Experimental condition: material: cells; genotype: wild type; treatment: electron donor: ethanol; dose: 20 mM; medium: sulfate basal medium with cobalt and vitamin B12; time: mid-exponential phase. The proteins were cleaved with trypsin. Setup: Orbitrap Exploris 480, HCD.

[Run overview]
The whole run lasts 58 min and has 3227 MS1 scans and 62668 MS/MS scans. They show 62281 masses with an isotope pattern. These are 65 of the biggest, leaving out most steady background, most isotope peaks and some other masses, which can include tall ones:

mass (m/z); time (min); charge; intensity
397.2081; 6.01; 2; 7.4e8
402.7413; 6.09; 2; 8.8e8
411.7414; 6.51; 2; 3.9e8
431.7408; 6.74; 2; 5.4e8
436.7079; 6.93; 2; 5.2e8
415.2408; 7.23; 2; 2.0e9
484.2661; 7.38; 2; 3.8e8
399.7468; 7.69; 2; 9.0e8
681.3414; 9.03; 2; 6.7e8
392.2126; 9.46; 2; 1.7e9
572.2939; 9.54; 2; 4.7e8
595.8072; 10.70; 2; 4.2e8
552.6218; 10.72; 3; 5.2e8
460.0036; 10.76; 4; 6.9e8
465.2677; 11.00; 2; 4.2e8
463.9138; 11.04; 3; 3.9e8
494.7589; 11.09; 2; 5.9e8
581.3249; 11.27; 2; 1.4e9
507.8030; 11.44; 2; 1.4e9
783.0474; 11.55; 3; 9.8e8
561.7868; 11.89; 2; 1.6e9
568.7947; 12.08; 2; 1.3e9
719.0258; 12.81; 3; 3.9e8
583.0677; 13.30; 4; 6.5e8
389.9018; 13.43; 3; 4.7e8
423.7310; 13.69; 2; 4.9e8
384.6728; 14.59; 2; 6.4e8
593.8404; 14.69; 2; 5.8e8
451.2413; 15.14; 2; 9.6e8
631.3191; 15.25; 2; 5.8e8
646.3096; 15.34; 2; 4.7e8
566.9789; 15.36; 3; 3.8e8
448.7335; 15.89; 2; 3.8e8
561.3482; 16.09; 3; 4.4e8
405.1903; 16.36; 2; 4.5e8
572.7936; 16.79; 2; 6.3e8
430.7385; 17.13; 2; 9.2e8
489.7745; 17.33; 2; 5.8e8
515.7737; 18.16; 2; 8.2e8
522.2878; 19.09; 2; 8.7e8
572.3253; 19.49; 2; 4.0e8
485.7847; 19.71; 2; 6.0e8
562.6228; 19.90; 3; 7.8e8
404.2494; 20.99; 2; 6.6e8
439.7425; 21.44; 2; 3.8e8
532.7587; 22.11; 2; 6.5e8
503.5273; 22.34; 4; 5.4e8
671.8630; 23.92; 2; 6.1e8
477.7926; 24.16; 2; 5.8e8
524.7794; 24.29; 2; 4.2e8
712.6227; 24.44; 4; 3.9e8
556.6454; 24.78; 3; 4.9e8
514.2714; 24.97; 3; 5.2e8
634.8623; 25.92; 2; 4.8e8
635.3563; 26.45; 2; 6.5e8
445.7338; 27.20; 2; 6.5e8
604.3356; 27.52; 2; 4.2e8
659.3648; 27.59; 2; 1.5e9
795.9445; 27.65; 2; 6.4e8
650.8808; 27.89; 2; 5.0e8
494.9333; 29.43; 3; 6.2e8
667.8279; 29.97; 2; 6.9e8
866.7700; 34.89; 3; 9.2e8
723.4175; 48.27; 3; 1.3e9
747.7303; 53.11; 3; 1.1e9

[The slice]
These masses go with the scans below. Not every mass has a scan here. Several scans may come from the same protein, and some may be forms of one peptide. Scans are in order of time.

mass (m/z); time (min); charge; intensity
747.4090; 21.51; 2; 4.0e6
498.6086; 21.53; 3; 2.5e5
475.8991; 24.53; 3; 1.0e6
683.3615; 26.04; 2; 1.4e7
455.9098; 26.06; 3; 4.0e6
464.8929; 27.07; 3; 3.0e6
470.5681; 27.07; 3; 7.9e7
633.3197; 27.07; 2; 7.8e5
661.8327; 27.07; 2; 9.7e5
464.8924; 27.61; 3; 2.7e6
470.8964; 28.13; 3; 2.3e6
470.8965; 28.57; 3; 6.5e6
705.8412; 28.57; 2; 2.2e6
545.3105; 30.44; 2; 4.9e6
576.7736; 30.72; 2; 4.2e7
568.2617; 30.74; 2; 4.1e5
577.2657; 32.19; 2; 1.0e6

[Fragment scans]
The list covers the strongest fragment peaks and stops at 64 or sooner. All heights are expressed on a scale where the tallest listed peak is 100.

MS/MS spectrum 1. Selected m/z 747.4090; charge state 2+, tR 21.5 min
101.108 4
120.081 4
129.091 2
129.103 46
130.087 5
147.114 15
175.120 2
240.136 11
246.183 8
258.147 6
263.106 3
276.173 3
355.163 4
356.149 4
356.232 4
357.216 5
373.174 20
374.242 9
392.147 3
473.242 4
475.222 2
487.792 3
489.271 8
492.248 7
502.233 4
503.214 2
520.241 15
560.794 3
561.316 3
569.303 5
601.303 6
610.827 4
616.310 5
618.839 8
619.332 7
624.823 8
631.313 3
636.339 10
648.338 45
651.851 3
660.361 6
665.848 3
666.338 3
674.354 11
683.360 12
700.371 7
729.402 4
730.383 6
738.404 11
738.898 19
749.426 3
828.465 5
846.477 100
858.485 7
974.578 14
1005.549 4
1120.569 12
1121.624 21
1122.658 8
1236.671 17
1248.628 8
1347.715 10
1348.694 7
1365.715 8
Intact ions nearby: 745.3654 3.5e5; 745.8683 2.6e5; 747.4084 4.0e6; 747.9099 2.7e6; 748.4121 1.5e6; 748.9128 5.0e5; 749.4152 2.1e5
Likeliest peptide: KEDFKPIFDQVK
Confidence: confident, 99%
From: Heat resistance protein YfdX1 (C3Y92_06055, A0A4P6HIE6, Solidesulfovibrio carbinolicus)
Peak annotations: y(1) 147.114; y(2) 246.183; y(3) 374.242; y(4) 489.271; y(5) 636.339; y(6) 749.426; y(7) 846.477; y(8) 974.578; y(8)(2+) 487.792; y(9)(2+) 561.316; y(10) 1236.671; y(10)(2+) 618.839; y(11) 1365.715; y(11)(2+) 683.360; b(2) 258.147; b(3) 373.174; b(4) 520.241; b(5) 648.338; b(7) 858.485; b(8) 1005.549; b(9) 1120.569; b(9)(2+) 560.794; b(10) 1248.628; b(10)(2+) 624.823; b(11) 1347.715; b(11)(2+) 674.354; y(1)-18 129.103; y(1)-17 130.087; y(3)-18 356.232; y(3)-17 357.216; y(7)-18 828.465; y(11)-17 1348.694; b(2)-18 240.136; b(3)-18 355.163; b(3)-17 356.149; b(4)-18 502.233; b(4)-17 503.214; b(5)-17 631.313; b(10)-17(2+) 616.310; b(11)-17(2+) 665.848; a(1) 101.108; a(4) 492.248; precursor-18(2+) 738.404; precursor-17(2+) 738.898; internal-DF 263.106; internal-FK 276.173; internal-EDF 392.147; internal-PIFD 473.242; internal-PIFDQ 601.303; internal-PIFDQV 700.371; imm(F) 120.081

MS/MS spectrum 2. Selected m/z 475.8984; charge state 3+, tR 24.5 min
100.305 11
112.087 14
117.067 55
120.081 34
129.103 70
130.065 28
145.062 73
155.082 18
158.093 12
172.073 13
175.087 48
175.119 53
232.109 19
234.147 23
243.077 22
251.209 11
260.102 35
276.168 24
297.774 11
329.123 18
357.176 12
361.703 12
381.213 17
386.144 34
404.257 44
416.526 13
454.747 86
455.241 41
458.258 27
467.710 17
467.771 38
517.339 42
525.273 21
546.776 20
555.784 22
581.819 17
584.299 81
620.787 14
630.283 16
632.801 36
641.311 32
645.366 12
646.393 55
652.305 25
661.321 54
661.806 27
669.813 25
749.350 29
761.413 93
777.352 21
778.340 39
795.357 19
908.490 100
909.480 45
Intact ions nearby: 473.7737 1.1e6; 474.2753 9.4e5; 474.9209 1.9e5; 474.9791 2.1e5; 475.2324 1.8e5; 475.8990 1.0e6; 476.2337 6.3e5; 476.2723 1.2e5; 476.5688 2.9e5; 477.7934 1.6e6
Likeliest peptide: SGNGW[Oxidation]FDELKTR
Confidence: probable, 90%
From: Heat resistance protein YfdX1 (C3Y92_06055, A0A4P6HIE6, Solidesulfovibrio carbinolicus)
Peak annotations: y(1) 175.119; y(2) 276.168; y(3) 404.257; y(4) 517.339; y(5) 646.393; y(6) 761.413; y(6)(2+) 381.213; y(7) 908.490; y(7)(2+) 454.747; y(8)(2+) 555.784; y(9)(2+) 584.299; y(10)(2+) 641.311; y(11)(2+) 669.813; b(2) 145.062; y(1)-17 158.093; y(8)-18(2+) 546.776; y(10)-17(2+) 632.801; y(11)-17(2+) 661.321; a(2) 117.067; internal-GN 172.073; internal-GW[Oxidation]-28 232.109; internal-GW[Oxidation] 260.102; imm(R-17) 112.087; imm(F) 120.081

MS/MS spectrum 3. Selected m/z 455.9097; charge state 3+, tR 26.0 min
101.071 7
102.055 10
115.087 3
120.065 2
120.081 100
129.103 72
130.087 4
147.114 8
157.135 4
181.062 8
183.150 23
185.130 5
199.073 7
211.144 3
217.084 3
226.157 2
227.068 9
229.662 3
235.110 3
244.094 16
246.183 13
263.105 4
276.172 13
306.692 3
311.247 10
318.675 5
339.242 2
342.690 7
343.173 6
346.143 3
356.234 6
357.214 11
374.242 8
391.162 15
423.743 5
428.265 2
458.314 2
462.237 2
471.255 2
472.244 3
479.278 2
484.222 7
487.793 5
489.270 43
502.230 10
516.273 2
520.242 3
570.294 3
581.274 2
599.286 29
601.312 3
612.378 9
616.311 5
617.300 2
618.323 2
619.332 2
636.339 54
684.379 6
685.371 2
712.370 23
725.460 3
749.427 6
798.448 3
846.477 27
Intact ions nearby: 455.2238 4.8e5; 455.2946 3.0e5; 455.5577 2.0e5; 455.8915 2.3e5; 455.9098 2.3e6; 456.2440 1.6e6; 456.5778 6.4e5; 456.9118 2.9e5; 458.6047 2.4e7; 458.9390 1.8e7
Compared with scan 1, the neutral mass is about 128.10 Da lighter. Shared peaks include that scan's y(1), y(2), y(3), y(4), y(5), y(6), y(7) and y(8)(2+). Shifted by that mass: that scan's b(5) to 520.242 (b(4) here).
Likeliest peptide: EDFKPIFDQVK
Confidence: confident, 99%
From: Heat resistance protein YfdX1 (C3Y92_06055, A0A4P6HIE6, Solidesulfovibrio carbinolicus)
Peak annotations: y(1) 147.114; y(2) 246.183; y(3) 374.242; y(4) 489.270; y(5) 636.339; y(5)(2+) 318.675; y(6) 749.427; y(7) 846.477; y(7)(2+) 423.743; y(8)(2+) 487.793; b(4) 520.242; b(5) 617.300; y(1)-18 129.103; y(1)-17 130.087; y(3)-18 356.234; y(3)-17 357.214; y(4)-18 471.255; y(4)-17 472.244; y(5)-18 618.323; y(8)-17(2+) 479.278; b(2)-18 227.068; b(4)-18 502.230; b(5)-18 599.286; b(6)-18 712.370; a(1) 102.055; a(2) 217.084; internal-PI-28 183.150; internal-PI 211.144; internal-KP 226.157; internal-DF-28 235.110; internal-DQ 244.094; internal-DF 263.105; internal-FK 276.172; internal-KPI 339.242; internal-FDQ 391.162; imm(Q) 101.071; imm(F) 120.081

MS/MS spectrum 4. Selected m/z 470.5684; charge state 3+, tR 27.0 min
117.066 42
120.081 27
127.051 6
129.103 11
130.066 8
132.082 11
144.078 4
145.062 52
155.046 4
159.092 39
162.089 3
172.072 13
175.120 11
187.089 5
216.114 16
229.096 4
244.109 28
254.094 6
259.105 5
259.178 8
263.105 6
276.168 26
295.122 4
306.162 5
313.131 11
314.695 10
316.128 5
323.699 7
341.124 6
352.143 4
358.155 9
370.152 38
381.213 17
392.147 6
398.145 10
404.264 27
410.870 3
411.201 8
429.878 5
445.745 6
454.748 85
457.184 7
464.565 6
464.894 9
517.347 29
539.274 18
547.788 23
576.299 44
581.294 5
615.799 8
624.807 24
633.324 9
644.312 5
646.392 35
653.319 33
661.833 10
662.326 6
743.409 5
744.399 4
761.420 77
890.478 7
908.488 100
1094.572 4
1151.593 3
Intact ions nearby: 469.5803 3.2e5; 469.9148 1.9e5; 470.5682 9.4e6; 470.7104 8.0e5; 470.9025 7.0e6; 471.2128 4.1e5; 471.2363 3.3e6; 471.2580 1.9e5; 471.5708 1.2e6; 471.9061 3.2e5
Against scan 2, this peptide measures about 15.99 Da lighter. The peaks in common include that scan's y(2), y(3), y(4), y(5), y(6), y(6)(2+), y(7) and y(7)(2+). Moved by the same mass, divided by the ion's charge: scan 2's y(8)(2+) to 547.788, y(9)(2+) to 576.299, y(10)(2+) to 633.324, y(11)(2+) to 661.833.
Likeliest peptide: SGNGWFDELKTR
Confidence: confident, 99%
From: Heat resistance protein YfdX1 (C3Y92_06055, A0A4P6HIE6, Solidesulfovibrio carbinolicus)
Peak annotations: y(1) 175.120; y(2) 276.168; y(3) 404.264; y(4) 517.347; y(4)(2+) 259.178; y(5) 646.392; y(5)(2+) 323.699; y(6) 761.420; y(6)(2+) 381.213; y(7) 908.488; y(7)(2+) 454.748; y(8) 1094.572; y(8)(2+) 547.788; y(9) 1151.593; y(9)(2+) 576.299; y(10)(2+) 633.324; y(11)(2+) 661.833; b(2) 145.062; b(3) 259.105; b(4) 316.128; y(5)-18(2+) 314.695; y(6)-18 743.409; y(6)-17 744.399; y(7)-18 890.478; y(7)-18(2+) 445.745; y(8)-17(2+) 539.274; y(10)-17(2+) 624.807; y(11)-17(2+) 653.319; b(2)-18 127.051; a(2) 117.066; precursor-18(3+) 464.565; precursor-17(3+) 464.894; internal-GN-28 144.078; internal-GN 172.072; internal-GW-28 216.114; internal-GNG 229.096; internal-GW 244.109; internal-FD 263.105; internal-NGW 358.155; internal-FDE 392.147; imm(F) 120.081; imm(W) 159.092

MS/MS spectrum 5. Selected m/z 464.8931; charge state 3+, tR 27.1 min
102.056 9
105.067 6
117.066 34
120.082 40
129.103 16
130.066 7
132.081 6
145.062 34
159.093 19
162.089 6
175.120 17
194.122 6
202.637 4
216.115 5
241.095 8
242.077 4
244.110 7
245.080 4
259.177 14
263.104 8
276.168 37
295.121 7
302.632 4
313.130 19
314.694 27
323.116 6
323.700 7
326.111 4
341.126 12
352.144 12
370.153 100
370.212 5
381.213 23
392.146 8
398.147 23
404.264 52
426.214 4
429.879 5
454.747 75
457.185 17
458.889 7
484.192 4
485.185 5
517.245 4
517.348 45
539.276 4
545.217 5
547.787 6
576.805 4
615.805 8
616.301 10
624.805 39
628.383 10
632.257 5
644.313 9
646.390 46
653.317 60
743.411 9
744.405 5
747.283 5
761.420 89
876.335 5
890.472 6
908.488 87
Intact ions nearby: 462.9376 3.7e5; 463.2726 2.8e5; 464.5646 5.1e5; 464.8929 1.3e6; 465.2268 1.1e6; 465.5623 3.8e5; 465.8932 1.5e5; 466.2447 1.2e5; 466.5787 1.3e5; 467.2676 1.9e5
Against scan 4, the neutral mass is about 17.03 Da lighter. The peaks in common include scan 4's y(4)(2+), y(5), y(5)(2+), y(6), y(6)(2+), y(7), y(7)(2+) and y(8)(2+). Shifted by that mass, divided by the ion's charge: that scan's b(3) to 242.077, y(10)(2+) to 624.805, y(11)(2+) to 653.317.
Likeliest peptide: SGN[Ammonia-loss]GWFDELKTR
Confidence: likely, 70%
Other candidates: something unlisted - unlikely, 30%
From: Heat resistance protein YfdX1 (C3Y92_06055, A0A4P6HIE6, Solidesulfovibrio carbinolicus), if the peptide is right
Peak annotations: y(1) 175.120; y(2) 276.168; y(3) 404.264; y(3)(2+) 202.637; y(4) 517.348; y(4)(2+) 259.177; y(5) 646.390; y(5)(2+) 323.700; y(6) 761.420; y(6)(2+) 381.213; y(7) 908.488; y(7)(2+) 454.747; y(8)(2+) 547.787; y(10)(2+) 624.805; y(11)(2+) 653.317; b(2) 145.062; b(3) 242.077; b(5) 485.185; b(6) 632.257; b(7) 747.283; y(3)-17(2+) 194.122; y(5)-18 628.383; y(5)-18(2+) 314.694; y(6)-18 743.411; y(7)-18 890.472; y(8)-17(2+) 539.276; y(10)-18(2+) 615.805; y(10)-17(2+) 616.301; y(11)-18(2+) 644.313; a(2) 117.066; a(5) 457.185; precursor-18(3+) 458.889; internal-GW-28 216.115; internal-GW 244.110; internal-DE 245.080; internal-FD 263.104; internal-N[Ammonia-loss]GW 341.126; internal-FDE 392.146; internal-GN[Ammonia-loss]GW 398.147; imm(E) 102.056; imm(F) 120.082; imm(W) 159.093

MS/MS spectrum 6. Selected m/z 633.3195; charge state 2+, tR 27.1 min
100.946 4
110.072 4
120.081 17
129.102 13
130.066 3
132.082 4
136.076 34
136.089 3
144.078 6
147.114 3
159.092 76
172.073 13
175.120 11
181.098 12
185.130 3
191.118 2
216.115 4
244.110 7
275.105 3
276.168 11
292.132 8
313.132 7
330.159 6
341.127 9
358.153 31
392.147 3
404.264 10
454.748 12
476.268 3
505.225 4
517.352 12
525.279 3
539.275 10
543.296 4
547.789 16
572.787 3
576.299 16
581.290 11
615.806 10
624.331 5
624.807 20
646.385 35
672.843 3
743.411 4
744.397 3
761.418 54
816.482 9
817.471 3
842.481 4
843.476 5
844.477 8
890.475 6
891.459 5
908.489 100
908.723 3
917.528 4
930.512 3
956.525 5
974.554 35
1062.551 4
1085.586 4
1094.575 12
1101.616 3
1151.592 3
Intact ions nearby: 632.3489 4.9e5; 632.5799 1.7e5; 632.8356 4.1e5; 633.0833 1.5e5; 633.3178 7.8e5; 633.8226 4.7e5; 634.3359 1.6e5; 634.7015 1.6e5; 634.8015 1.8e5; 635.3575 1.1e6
Relative to scan 4, this peptide measures about 144.06 Da lighter. The two peak together, so the shorter may have broken off the longer in the ion source. Recurring here: that scan's y(5), y(6), y(7), y(7)(2+), y(8), y(8)(2+), y(9) and y(9)(2+). Moved by the same mass: scan 4's b(4) to 172.073 (b(2) here).
Likeliest peptide: NGWFDELKTR
Confidence: confident, 99%
From: Heat resistance protein YfdX1 (C3Y92_06055, A0A4P6HIE6, Solidesulfovibrio carbinolicus)
Peak annotations: y(1) 175.120; y(2) 276.168; y(3) 404.264; y(4) 517.352; y(5) 646.385; y(6) 761.418; y(7) 908.489; y(7)(2+) 454.748; y(8) 1094.575; y(8)(2+) 547.789; y(9) 1151.592; y(9)(2+) 576.299; b(2) 172.073; b(3) 358.153; b(4) 505.225; y(6)-18 743.411; y(6)-17 744.397; y(7)-18 890.475; y(7)-17 891.459; y(8)-17(2+) 539.275; b(3)-17 341.127; a(2) 144.078; a(3) 330.159; precursor-17(2+) 624.807; internal-GW-28 216.115; internal-GW 244.110; internal-FDE 392.147; imm(F) 120.081; imm(W) 159.092

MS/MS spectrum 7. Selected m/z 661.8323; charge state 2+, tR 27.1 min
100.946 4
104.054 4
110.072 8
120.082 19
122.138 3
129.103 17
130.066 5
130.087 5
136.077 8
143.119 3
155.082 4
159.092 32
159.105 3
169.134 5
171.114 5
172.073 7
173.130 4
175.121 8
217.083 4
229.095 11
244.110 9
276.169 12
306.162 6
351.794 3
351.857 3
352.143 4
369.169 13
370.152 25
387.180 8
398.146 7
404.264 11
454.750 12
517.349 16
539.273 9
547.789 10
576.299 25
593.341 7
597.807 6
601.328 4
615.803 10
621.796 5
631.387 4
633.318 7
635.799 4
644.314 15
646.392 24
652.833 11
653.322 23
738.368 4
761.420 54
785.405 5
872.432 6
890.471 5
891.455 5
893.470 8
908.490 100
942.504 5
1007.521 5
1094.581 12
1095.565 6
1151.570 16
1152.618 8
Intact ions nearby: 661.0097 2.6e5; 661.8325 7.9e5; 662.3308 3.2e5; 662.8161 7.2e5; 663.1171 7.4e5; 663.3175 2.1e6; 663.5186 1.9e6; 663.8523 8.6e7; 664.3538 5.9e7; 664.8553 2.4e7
Compared with scan 6, this peptide measures about 57.03 Da heavier. The two peak together, so the shorter may have broken off the longer in the ion source. Shared peaks include scan 6's y(3), y(4), y(5), y(6), y(7), y(7)(2+), y(8)(2+) and y(9)(2+). Moved by the same mass: that scan's b(2) to 229.095 (b(3) here).
Likeliest peptide: GNGWFDELKTR
Confidence: confident, 99%
From: Heat resistance protein YfdX1 (C3Y92_06055, A0A4P6HIE6, Solidesulfovibrio carbinolicus)
Peak annotations: y(1) 175.121; y(2) 276.169; y(3) 404.264; y(4) 517.349; y(5) 646.392; y(6) 761.420; y(7) 908.490; y(7)(2+) 454.750; y(8)(2+) 547.789; y(9)(2+) 576.299; y(10)(2+) 633.318; b(2) 172.073; b(3) 229.095; y(7)-18 890.471; y(7)-17 891.455; y(8)-17(2+) 539.273; b(4)-17 398.146; precursor-18(2+) 652.833; precursor-17(2+) 653.322; internal-GW 244.110; imm(F) 120.082; imm(W) 159.092

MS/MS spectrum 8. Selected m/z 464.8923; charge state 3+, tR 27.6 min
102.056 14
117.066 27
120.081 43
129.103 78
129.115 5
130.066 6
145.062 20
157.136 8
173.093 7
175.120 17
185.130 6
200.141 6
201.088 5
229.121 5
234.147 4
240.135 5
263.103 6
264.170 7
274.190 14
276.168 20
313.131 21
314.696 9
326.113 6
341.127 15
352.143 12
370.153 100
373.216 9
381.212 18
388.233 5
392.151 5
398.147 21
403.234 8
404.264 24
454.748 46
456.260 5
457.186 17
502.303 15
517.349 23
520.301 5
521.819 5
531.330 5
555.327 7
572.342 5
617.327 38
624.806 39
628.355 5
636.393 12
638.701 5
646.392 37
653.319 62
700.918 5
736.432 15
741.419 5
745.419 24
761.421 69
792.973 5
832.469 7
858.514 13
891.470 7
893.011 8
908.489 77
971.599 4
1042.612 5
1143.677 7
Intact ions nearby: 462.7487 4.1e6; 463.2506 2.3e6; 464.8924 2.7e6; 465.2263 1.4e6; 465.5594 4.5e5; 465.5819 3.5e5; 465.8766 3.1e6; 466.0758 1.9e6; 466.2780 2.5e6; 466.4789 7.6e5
Relative to scan 4, this peptide measures about 17.03 Da lighter. Shared peaks include scan 4's y(2), y(3), y(4), y(5), y(6), y(6)(2+), y(7) and y(7)(2+). Shifted by that mass, divided by the ion's charge: scan 4's y(10)(2+) to 624.806, y(11)(2+) to 653.319.
Likeliest peptide: SGN[Ammonia-loss]GWFDELKTR
Confidence: likely, 70%
Other candidates: something unlisted - unlikely, 30%
From: Heat resistance protein YfdX1 (C3Y92_06055, A0A4P6HIE6, Solidesulfovibrio carbinolicus), if the peptide is right
Peak annotations: y(1) 175.120; y(2) 276.168; y(3) 404.264; y(4) 517.349; y(5) 646.392; y(6) 761.421; y(6)(2+) 381.212; y(7) 908.489; y(7)(2+) 454.748; y(10)(2+) 624.806; y(11)(2+) 653.319; b(2) 145.062; y(5)-18(2+) 314.696; y(7)-17 891.470; a(2) 117.066; internal-FD 263.103; internal-N[Ammonia-loss]GW 341.127; internal-GN[Ammonia-loss]GW 398.147; imm(E) 102.056; imm(F) 120.081; imm(R) 129.115

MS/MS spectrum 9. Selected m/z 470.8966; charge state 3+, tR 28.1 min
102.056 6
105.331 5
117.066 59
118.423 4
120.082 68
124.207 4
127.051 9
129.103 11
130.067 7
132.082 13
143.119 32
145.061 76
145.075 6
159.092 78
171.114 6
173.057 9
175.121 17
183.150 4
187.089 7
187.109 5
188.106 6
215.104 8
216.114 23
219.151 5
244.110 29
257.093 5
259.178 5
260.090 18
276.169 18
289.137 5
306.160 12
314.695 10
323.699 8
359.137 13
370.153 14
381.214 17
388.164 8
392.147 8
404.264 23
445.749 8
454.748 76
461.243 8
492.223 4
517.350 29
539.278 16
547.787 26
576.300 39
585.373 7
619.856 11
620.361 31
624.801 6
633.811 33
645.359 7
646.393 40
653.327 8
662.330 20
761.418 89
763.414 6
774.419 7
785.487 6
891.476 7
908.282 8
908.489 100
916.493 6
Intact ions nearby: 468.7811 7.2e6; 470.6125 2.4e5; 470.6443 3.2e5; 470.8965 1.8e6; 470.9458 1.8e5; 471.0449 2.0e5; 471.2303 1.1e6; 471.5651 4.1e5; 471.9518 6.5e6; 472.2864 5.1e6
Compared with scan 4, this peptide measures about 0.98 Da heavier. The peaks in common include scan 4's y(5), y(5)(2+), y(6), y(6)(2+), y(7), y(7)(2+), y(8)(2+) and y(9)(2+). Moved by the same mass, divided by the ion's charge: that scan's b(3) to 260.090, y(10)(2+) to 633.811, y(11)(2+) to 662.330.
Likeliest peptide: SGN[Deamidated]GWFDELKTR
Confidence: confident, 99%
From: Heat resistance protein YfdX1 (C3Y92_06055, A0A4P6HIE6, Solidesulfovibrio carbinolicus)
Peak annotations: y(1) 175.121; y(2) 276.169; y(3) 404.264; y(4) 517.350; y(4)(2+) 259.178; y(5) 646.393; y(5)(2+) 323.699; y(6) 761.418; y(6)(2+) 381.214; y(7) 908.489; y(7)(2+) 454.748; y(8)(2+) 547.787; y(9)(2+) 576.300; y(10)(2+) 633.811; y(11)(2+) 662.330; b(2) 145.061; b(3) 260.090; y(5)-18(2+) 314.695; y(7)-18(2+) 445.749; y(8)-17(2+) 539.278; y(10)-18(2+) 624.801; y(11)-18(2+) 653.327; b(2)-18 127.051; a(2) 117.066; internal-GN[Deamidated] 173.057; internal-GW-28 216.114; internal-GW 244.110; internal-N[Deamidated]GW 359.137; internal-FDE 392.147; imm(E) 102.056; imm(F) 120.082; imm(W) 159.092

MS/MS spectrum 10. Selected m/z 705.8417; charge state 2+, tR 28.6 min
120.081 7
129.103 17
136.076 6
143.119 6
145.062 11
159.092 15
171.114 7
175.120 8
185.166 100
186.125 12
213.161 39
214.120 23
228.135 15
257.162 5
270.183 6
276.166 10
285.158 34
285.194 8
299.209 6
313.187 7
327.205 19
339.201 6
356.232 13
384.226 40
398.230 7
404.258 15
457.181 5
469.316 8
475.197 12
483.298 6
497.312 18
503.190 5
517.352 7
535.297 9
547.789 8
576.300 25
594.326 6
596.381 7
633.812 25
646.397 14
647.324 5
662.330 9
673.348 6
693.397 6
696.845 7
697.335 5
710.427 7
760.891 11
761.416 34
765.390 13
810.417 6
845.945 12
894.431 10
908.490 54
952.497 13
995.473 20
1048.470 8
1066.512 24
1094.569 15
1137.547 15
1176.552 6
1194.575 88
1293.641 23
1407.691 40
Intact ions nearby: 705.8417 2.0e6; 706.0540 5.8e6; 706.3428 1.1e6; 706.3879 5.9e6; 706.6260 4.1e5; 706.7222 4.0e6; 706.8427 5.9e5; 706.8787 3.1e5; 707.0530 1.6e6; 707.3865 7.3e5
The same neutral mass as scan 9, in a different charge state and at about the same time. Shared peaks include scan 9's y(4), y(5), y(6), y(7), y(8)(2+), y(9)(2+), y(10)(2+) and y(11)(2+).
Likeliest peptide: SGN[Deamidated]GWFDELKTR
Confidence: confident, 99%
From: Heat resistance protein YfdX1 (C3Y92_06055, A0A4P6HIE6, Solidesulfovibrio carbinolicus)
Peak annotations: y(1) 175.120; y(2) 276.166; y(3) 404.258; y(4) 517.352; y(5) 646.397; y(6) 761.416; y(7) 908.490; y(8) 1094.569; y(8)(2+) 547.789; y(9)(2+) 576.300; y(10)(2+) 633.812; y(11)(2+) 662.330; b(2) 145.062; b(5) 503.190; a(5) 475.197; precursor-18(2+) 696.845; precursor-17(2+) 697.335; imm(F) 120.081; imm(W) 159.092

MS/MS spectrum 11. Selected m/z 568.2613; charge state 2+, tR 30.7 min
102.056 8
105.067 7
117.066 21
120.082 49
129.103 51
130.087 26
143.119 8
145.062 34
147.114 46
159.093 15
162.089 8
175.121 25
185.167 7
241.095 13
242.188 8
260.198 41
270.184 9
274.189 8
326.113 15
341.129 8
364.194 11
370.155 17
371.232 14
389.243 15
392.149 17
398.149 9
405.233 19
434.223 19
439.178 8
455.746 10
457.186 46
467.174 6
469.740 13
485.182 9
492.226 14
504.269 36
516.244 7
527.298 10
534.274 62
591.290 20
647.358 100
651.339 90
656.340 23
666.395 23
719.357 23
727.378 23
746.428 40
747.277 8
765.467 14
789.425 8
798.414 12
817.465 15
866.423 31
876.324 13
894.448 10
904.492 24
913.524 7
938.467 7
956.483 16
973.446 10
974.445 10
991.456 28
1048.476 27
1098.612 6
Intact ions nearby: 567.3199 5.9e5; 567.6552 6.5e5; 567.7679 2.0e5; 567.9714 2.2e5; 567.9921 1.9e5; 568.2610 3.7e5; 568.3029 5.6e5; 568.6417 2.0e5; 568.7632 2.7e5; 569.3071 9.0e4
Likeliest peptide: SGN[Ammonia-loss]GWFDELK
Confidence: probable, 90%
From: Heat resistance protein YfdX1 (C3Y92_06055, A0A4P6HIE6, Solidesulfovibrio carbinolicus)
Peak annotations: y(1) 147.114; y(2) 260.198; y(3) 389.243; y(4) 504.269; y(5) 651.339; y(7) 894.448; y(8) 991.456; y(9) 1048.476; b(2) 145.062; b(5) 485.182; b(7) 747.277; b(8) 876.324; y(1)-18 129.103; y(1)-17 130.087; y(2)-18 242.188; y(3)-18 371.232; y(8)-18 973.446; y(8)-17 974.445; b(5)-18 467.174; a(2) 117.066; a(5) 457.186; internal-N[Ammonia-loss]GW 341.129; internal-FDE 392.149; internal-GN[Ammonia-loss]GW 398.149; imm(E) 102.056; imm(F) 120.082; imm(W) 159.093

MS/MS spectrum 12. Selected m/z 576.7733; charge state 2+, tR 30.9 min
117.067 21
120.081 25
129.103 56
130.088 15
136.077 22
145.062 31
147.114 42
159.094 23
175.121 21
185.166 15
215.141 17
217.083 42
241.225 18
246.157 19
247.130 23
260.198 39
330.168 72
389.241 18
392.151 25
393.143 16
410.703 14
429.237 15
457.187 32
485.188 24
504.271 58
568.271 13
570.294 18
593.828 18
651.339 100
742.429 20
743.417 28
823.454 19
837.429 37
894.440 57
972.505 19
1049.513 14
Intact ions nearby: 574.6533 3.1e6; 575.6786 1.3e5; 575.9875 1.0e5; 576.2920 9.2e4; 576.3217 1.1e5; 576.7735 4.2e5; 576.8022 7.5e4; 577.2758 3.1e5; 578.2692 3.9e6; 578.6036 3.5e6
Relative to scan 11, this peptide measures about 17.02 Da heavier. Recurring here: that scan's b(2), y(1), y(2), y(3), y(4), y(5) and y(7).
Likeliest peptide: SGNGWFDELK
Confidence: confident, 99%
From: Heat resistance protein YfdX1 (C3Y92_06055, A0A4P6HIE6, Solidesulfovibrio carbinolicus)
Peak annotations: y(1) 147.114; y(2) 260.198; y(3) 389.241; y(4) 504.271; y(5) 651.339; y(6) 837.429; y(7) 894.440; b(2) 145.062; y(1)-18 129.103; y(1)-17 130.088; y(6)-17(2+) 410.703; b(5)-17 485.188; a(2) 117.067; internal-FDE 392.151; imm(F) 120.081; imm(W) 159.094

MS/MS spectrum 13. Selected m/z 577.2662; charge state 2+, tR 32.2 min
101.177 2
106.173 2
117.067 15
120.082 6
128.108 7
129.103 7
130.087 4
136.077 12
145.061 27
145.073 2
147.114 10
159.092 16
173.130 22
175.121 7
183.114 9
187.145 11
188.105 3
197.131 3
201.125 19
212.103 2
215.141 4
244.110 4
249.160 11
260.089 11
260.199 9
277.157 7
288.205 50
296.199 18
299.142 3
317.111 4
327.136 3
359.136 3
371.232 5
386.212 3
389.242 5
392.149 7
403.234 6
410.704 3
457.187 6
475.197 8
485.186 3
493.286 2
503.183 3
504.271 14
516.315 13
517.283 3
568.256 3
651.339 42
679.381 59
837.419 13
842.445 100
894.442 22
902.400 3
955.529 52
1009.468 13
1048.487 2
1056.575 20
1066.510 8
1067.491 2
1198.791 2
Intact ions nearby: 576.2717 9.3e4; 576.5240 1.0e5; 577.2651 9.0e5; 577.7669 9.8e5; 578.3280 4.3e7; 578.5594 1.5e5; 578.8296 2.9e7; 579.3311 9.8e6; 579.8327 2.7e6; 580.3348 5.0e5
Against scan 12, this peptide measures about 0.99 Da heavier. Recurring here: scan 12's b(2), y(1), y(2), y(3), y(4), y(5), y(6) and y(7).
Likeliest peptide: SGN[Deamidated]GWFDELK
Confidence: confident, 99%
From: Heat resistance protein YfdX1 (C3Y92_06055, A0A4P6HIE6, Solidesulfovibrio carbinolicus)
Peak annotations: y(1) 147.114; y(2) 260.199; y(3) 389.242; y(4) 504.271; y(5) 651.339; y(6) 837.419; y(7) 894.442; y(8) 1009.468; b(2) 145.061; b(3) 260.089; b(4) 317.111; y(1)-18 129.103; y(1)-17 130.087; y(3)-18 371.232; y(6)-17(2+) 410.704; y(9)-18 1048.487; b(5)-18 485.186; a(2) 117.067; precursor-18(2+) 568.256; internal-N[Deamidated]GW 359.136; internal-FDE 392.149; imm(F) 120.082; imm(W) 159.092

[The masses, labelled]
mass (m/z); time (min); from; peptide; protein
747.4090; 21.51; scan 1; KEDFKPIFDQVK; Heat resistance protein YfdX1 (A0A4P6HIE6)
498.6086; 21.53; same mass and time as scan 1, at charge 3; KEDFKPIFDQVK; Heat resistance protein YfdX1 (A0A4P6HIE6)
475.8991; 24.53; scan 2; SGNGW[Oxidation]FDELKTR; Heat resistance protein YfdX1 (A0A4P6HIE6)
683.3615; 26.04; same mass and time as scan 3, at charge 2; EDFKPIFDQVK; Heat resistance protein YfdX1 (A0A4P6HIE6)
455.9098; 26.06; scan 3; EDFKPIFDQVK; Heat resistance protein YfdX1 (A0A4P6HIE6)
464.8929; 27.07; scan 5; SGN[Ammonia-loss]GWFDELKTR (uncertain); Heat resistance protein YfdX1 (A0A4P6HIE6), if the peptide is right
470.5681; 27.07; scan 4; SGNGWFDELKTR; Heat resistance protein YfdX1 (A0A4P6HIE6)
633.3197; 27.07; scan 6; NGWFDELKTR; Heat resistance protein YfdX1 (A0A4P6HIE6)
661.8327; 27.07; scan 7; GNGWFDELKTR; Heat resistance protein YfdX1 (A0A4P6HIE6)
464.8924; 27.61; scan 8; SGN[Ammonia-loss]GWFDELKTR (uncertain); Heat resistance protein YfdX1 (A0A4P6HIE6), if the peptide is right
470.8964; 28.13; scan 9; SGN[Deamidated]GWFDELKTR; Heat resistance protein YfdX1 (A0A4P6HIE6)
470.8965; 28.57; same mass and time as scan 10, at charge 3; SGN[Deamidated]GWFDELKTR; Heat resistance protein YfdX1 (A0A4P6HIE6)
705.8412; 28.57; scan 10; SGN[Deamidated]GWFDELKTR; Heat resistance protein YfdX1 (A0A4P6HIE6)
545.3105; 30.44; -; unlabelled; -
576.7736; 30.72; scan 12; SGNGWFDELK; Heat resistance protein YfdX1 (A0A4P6HIE6)
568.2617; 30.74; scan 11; SGN[Ammonia-loss]GWFDELK; Heat resistance protein YfdX1 (A0A4P6HIE6)
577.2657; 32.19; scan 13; SGN[Deamidated]GWFDELK; Heat resistance protein YfdX1 (A0A4P6HIE6)

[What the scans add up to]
- Scans 1, 2, 3, 4, 6, 7, 9, 10, 11, 12 and 13: 6 peptides of Heat resistance protein YfdX1 (C3Y92_06055, A0A4P6HIE6, Solidesulfovibrio carbinolicus). These scans cover residues 266-277 and 288-299 of its 304 residues. Scans 5 and 8 may belong here too.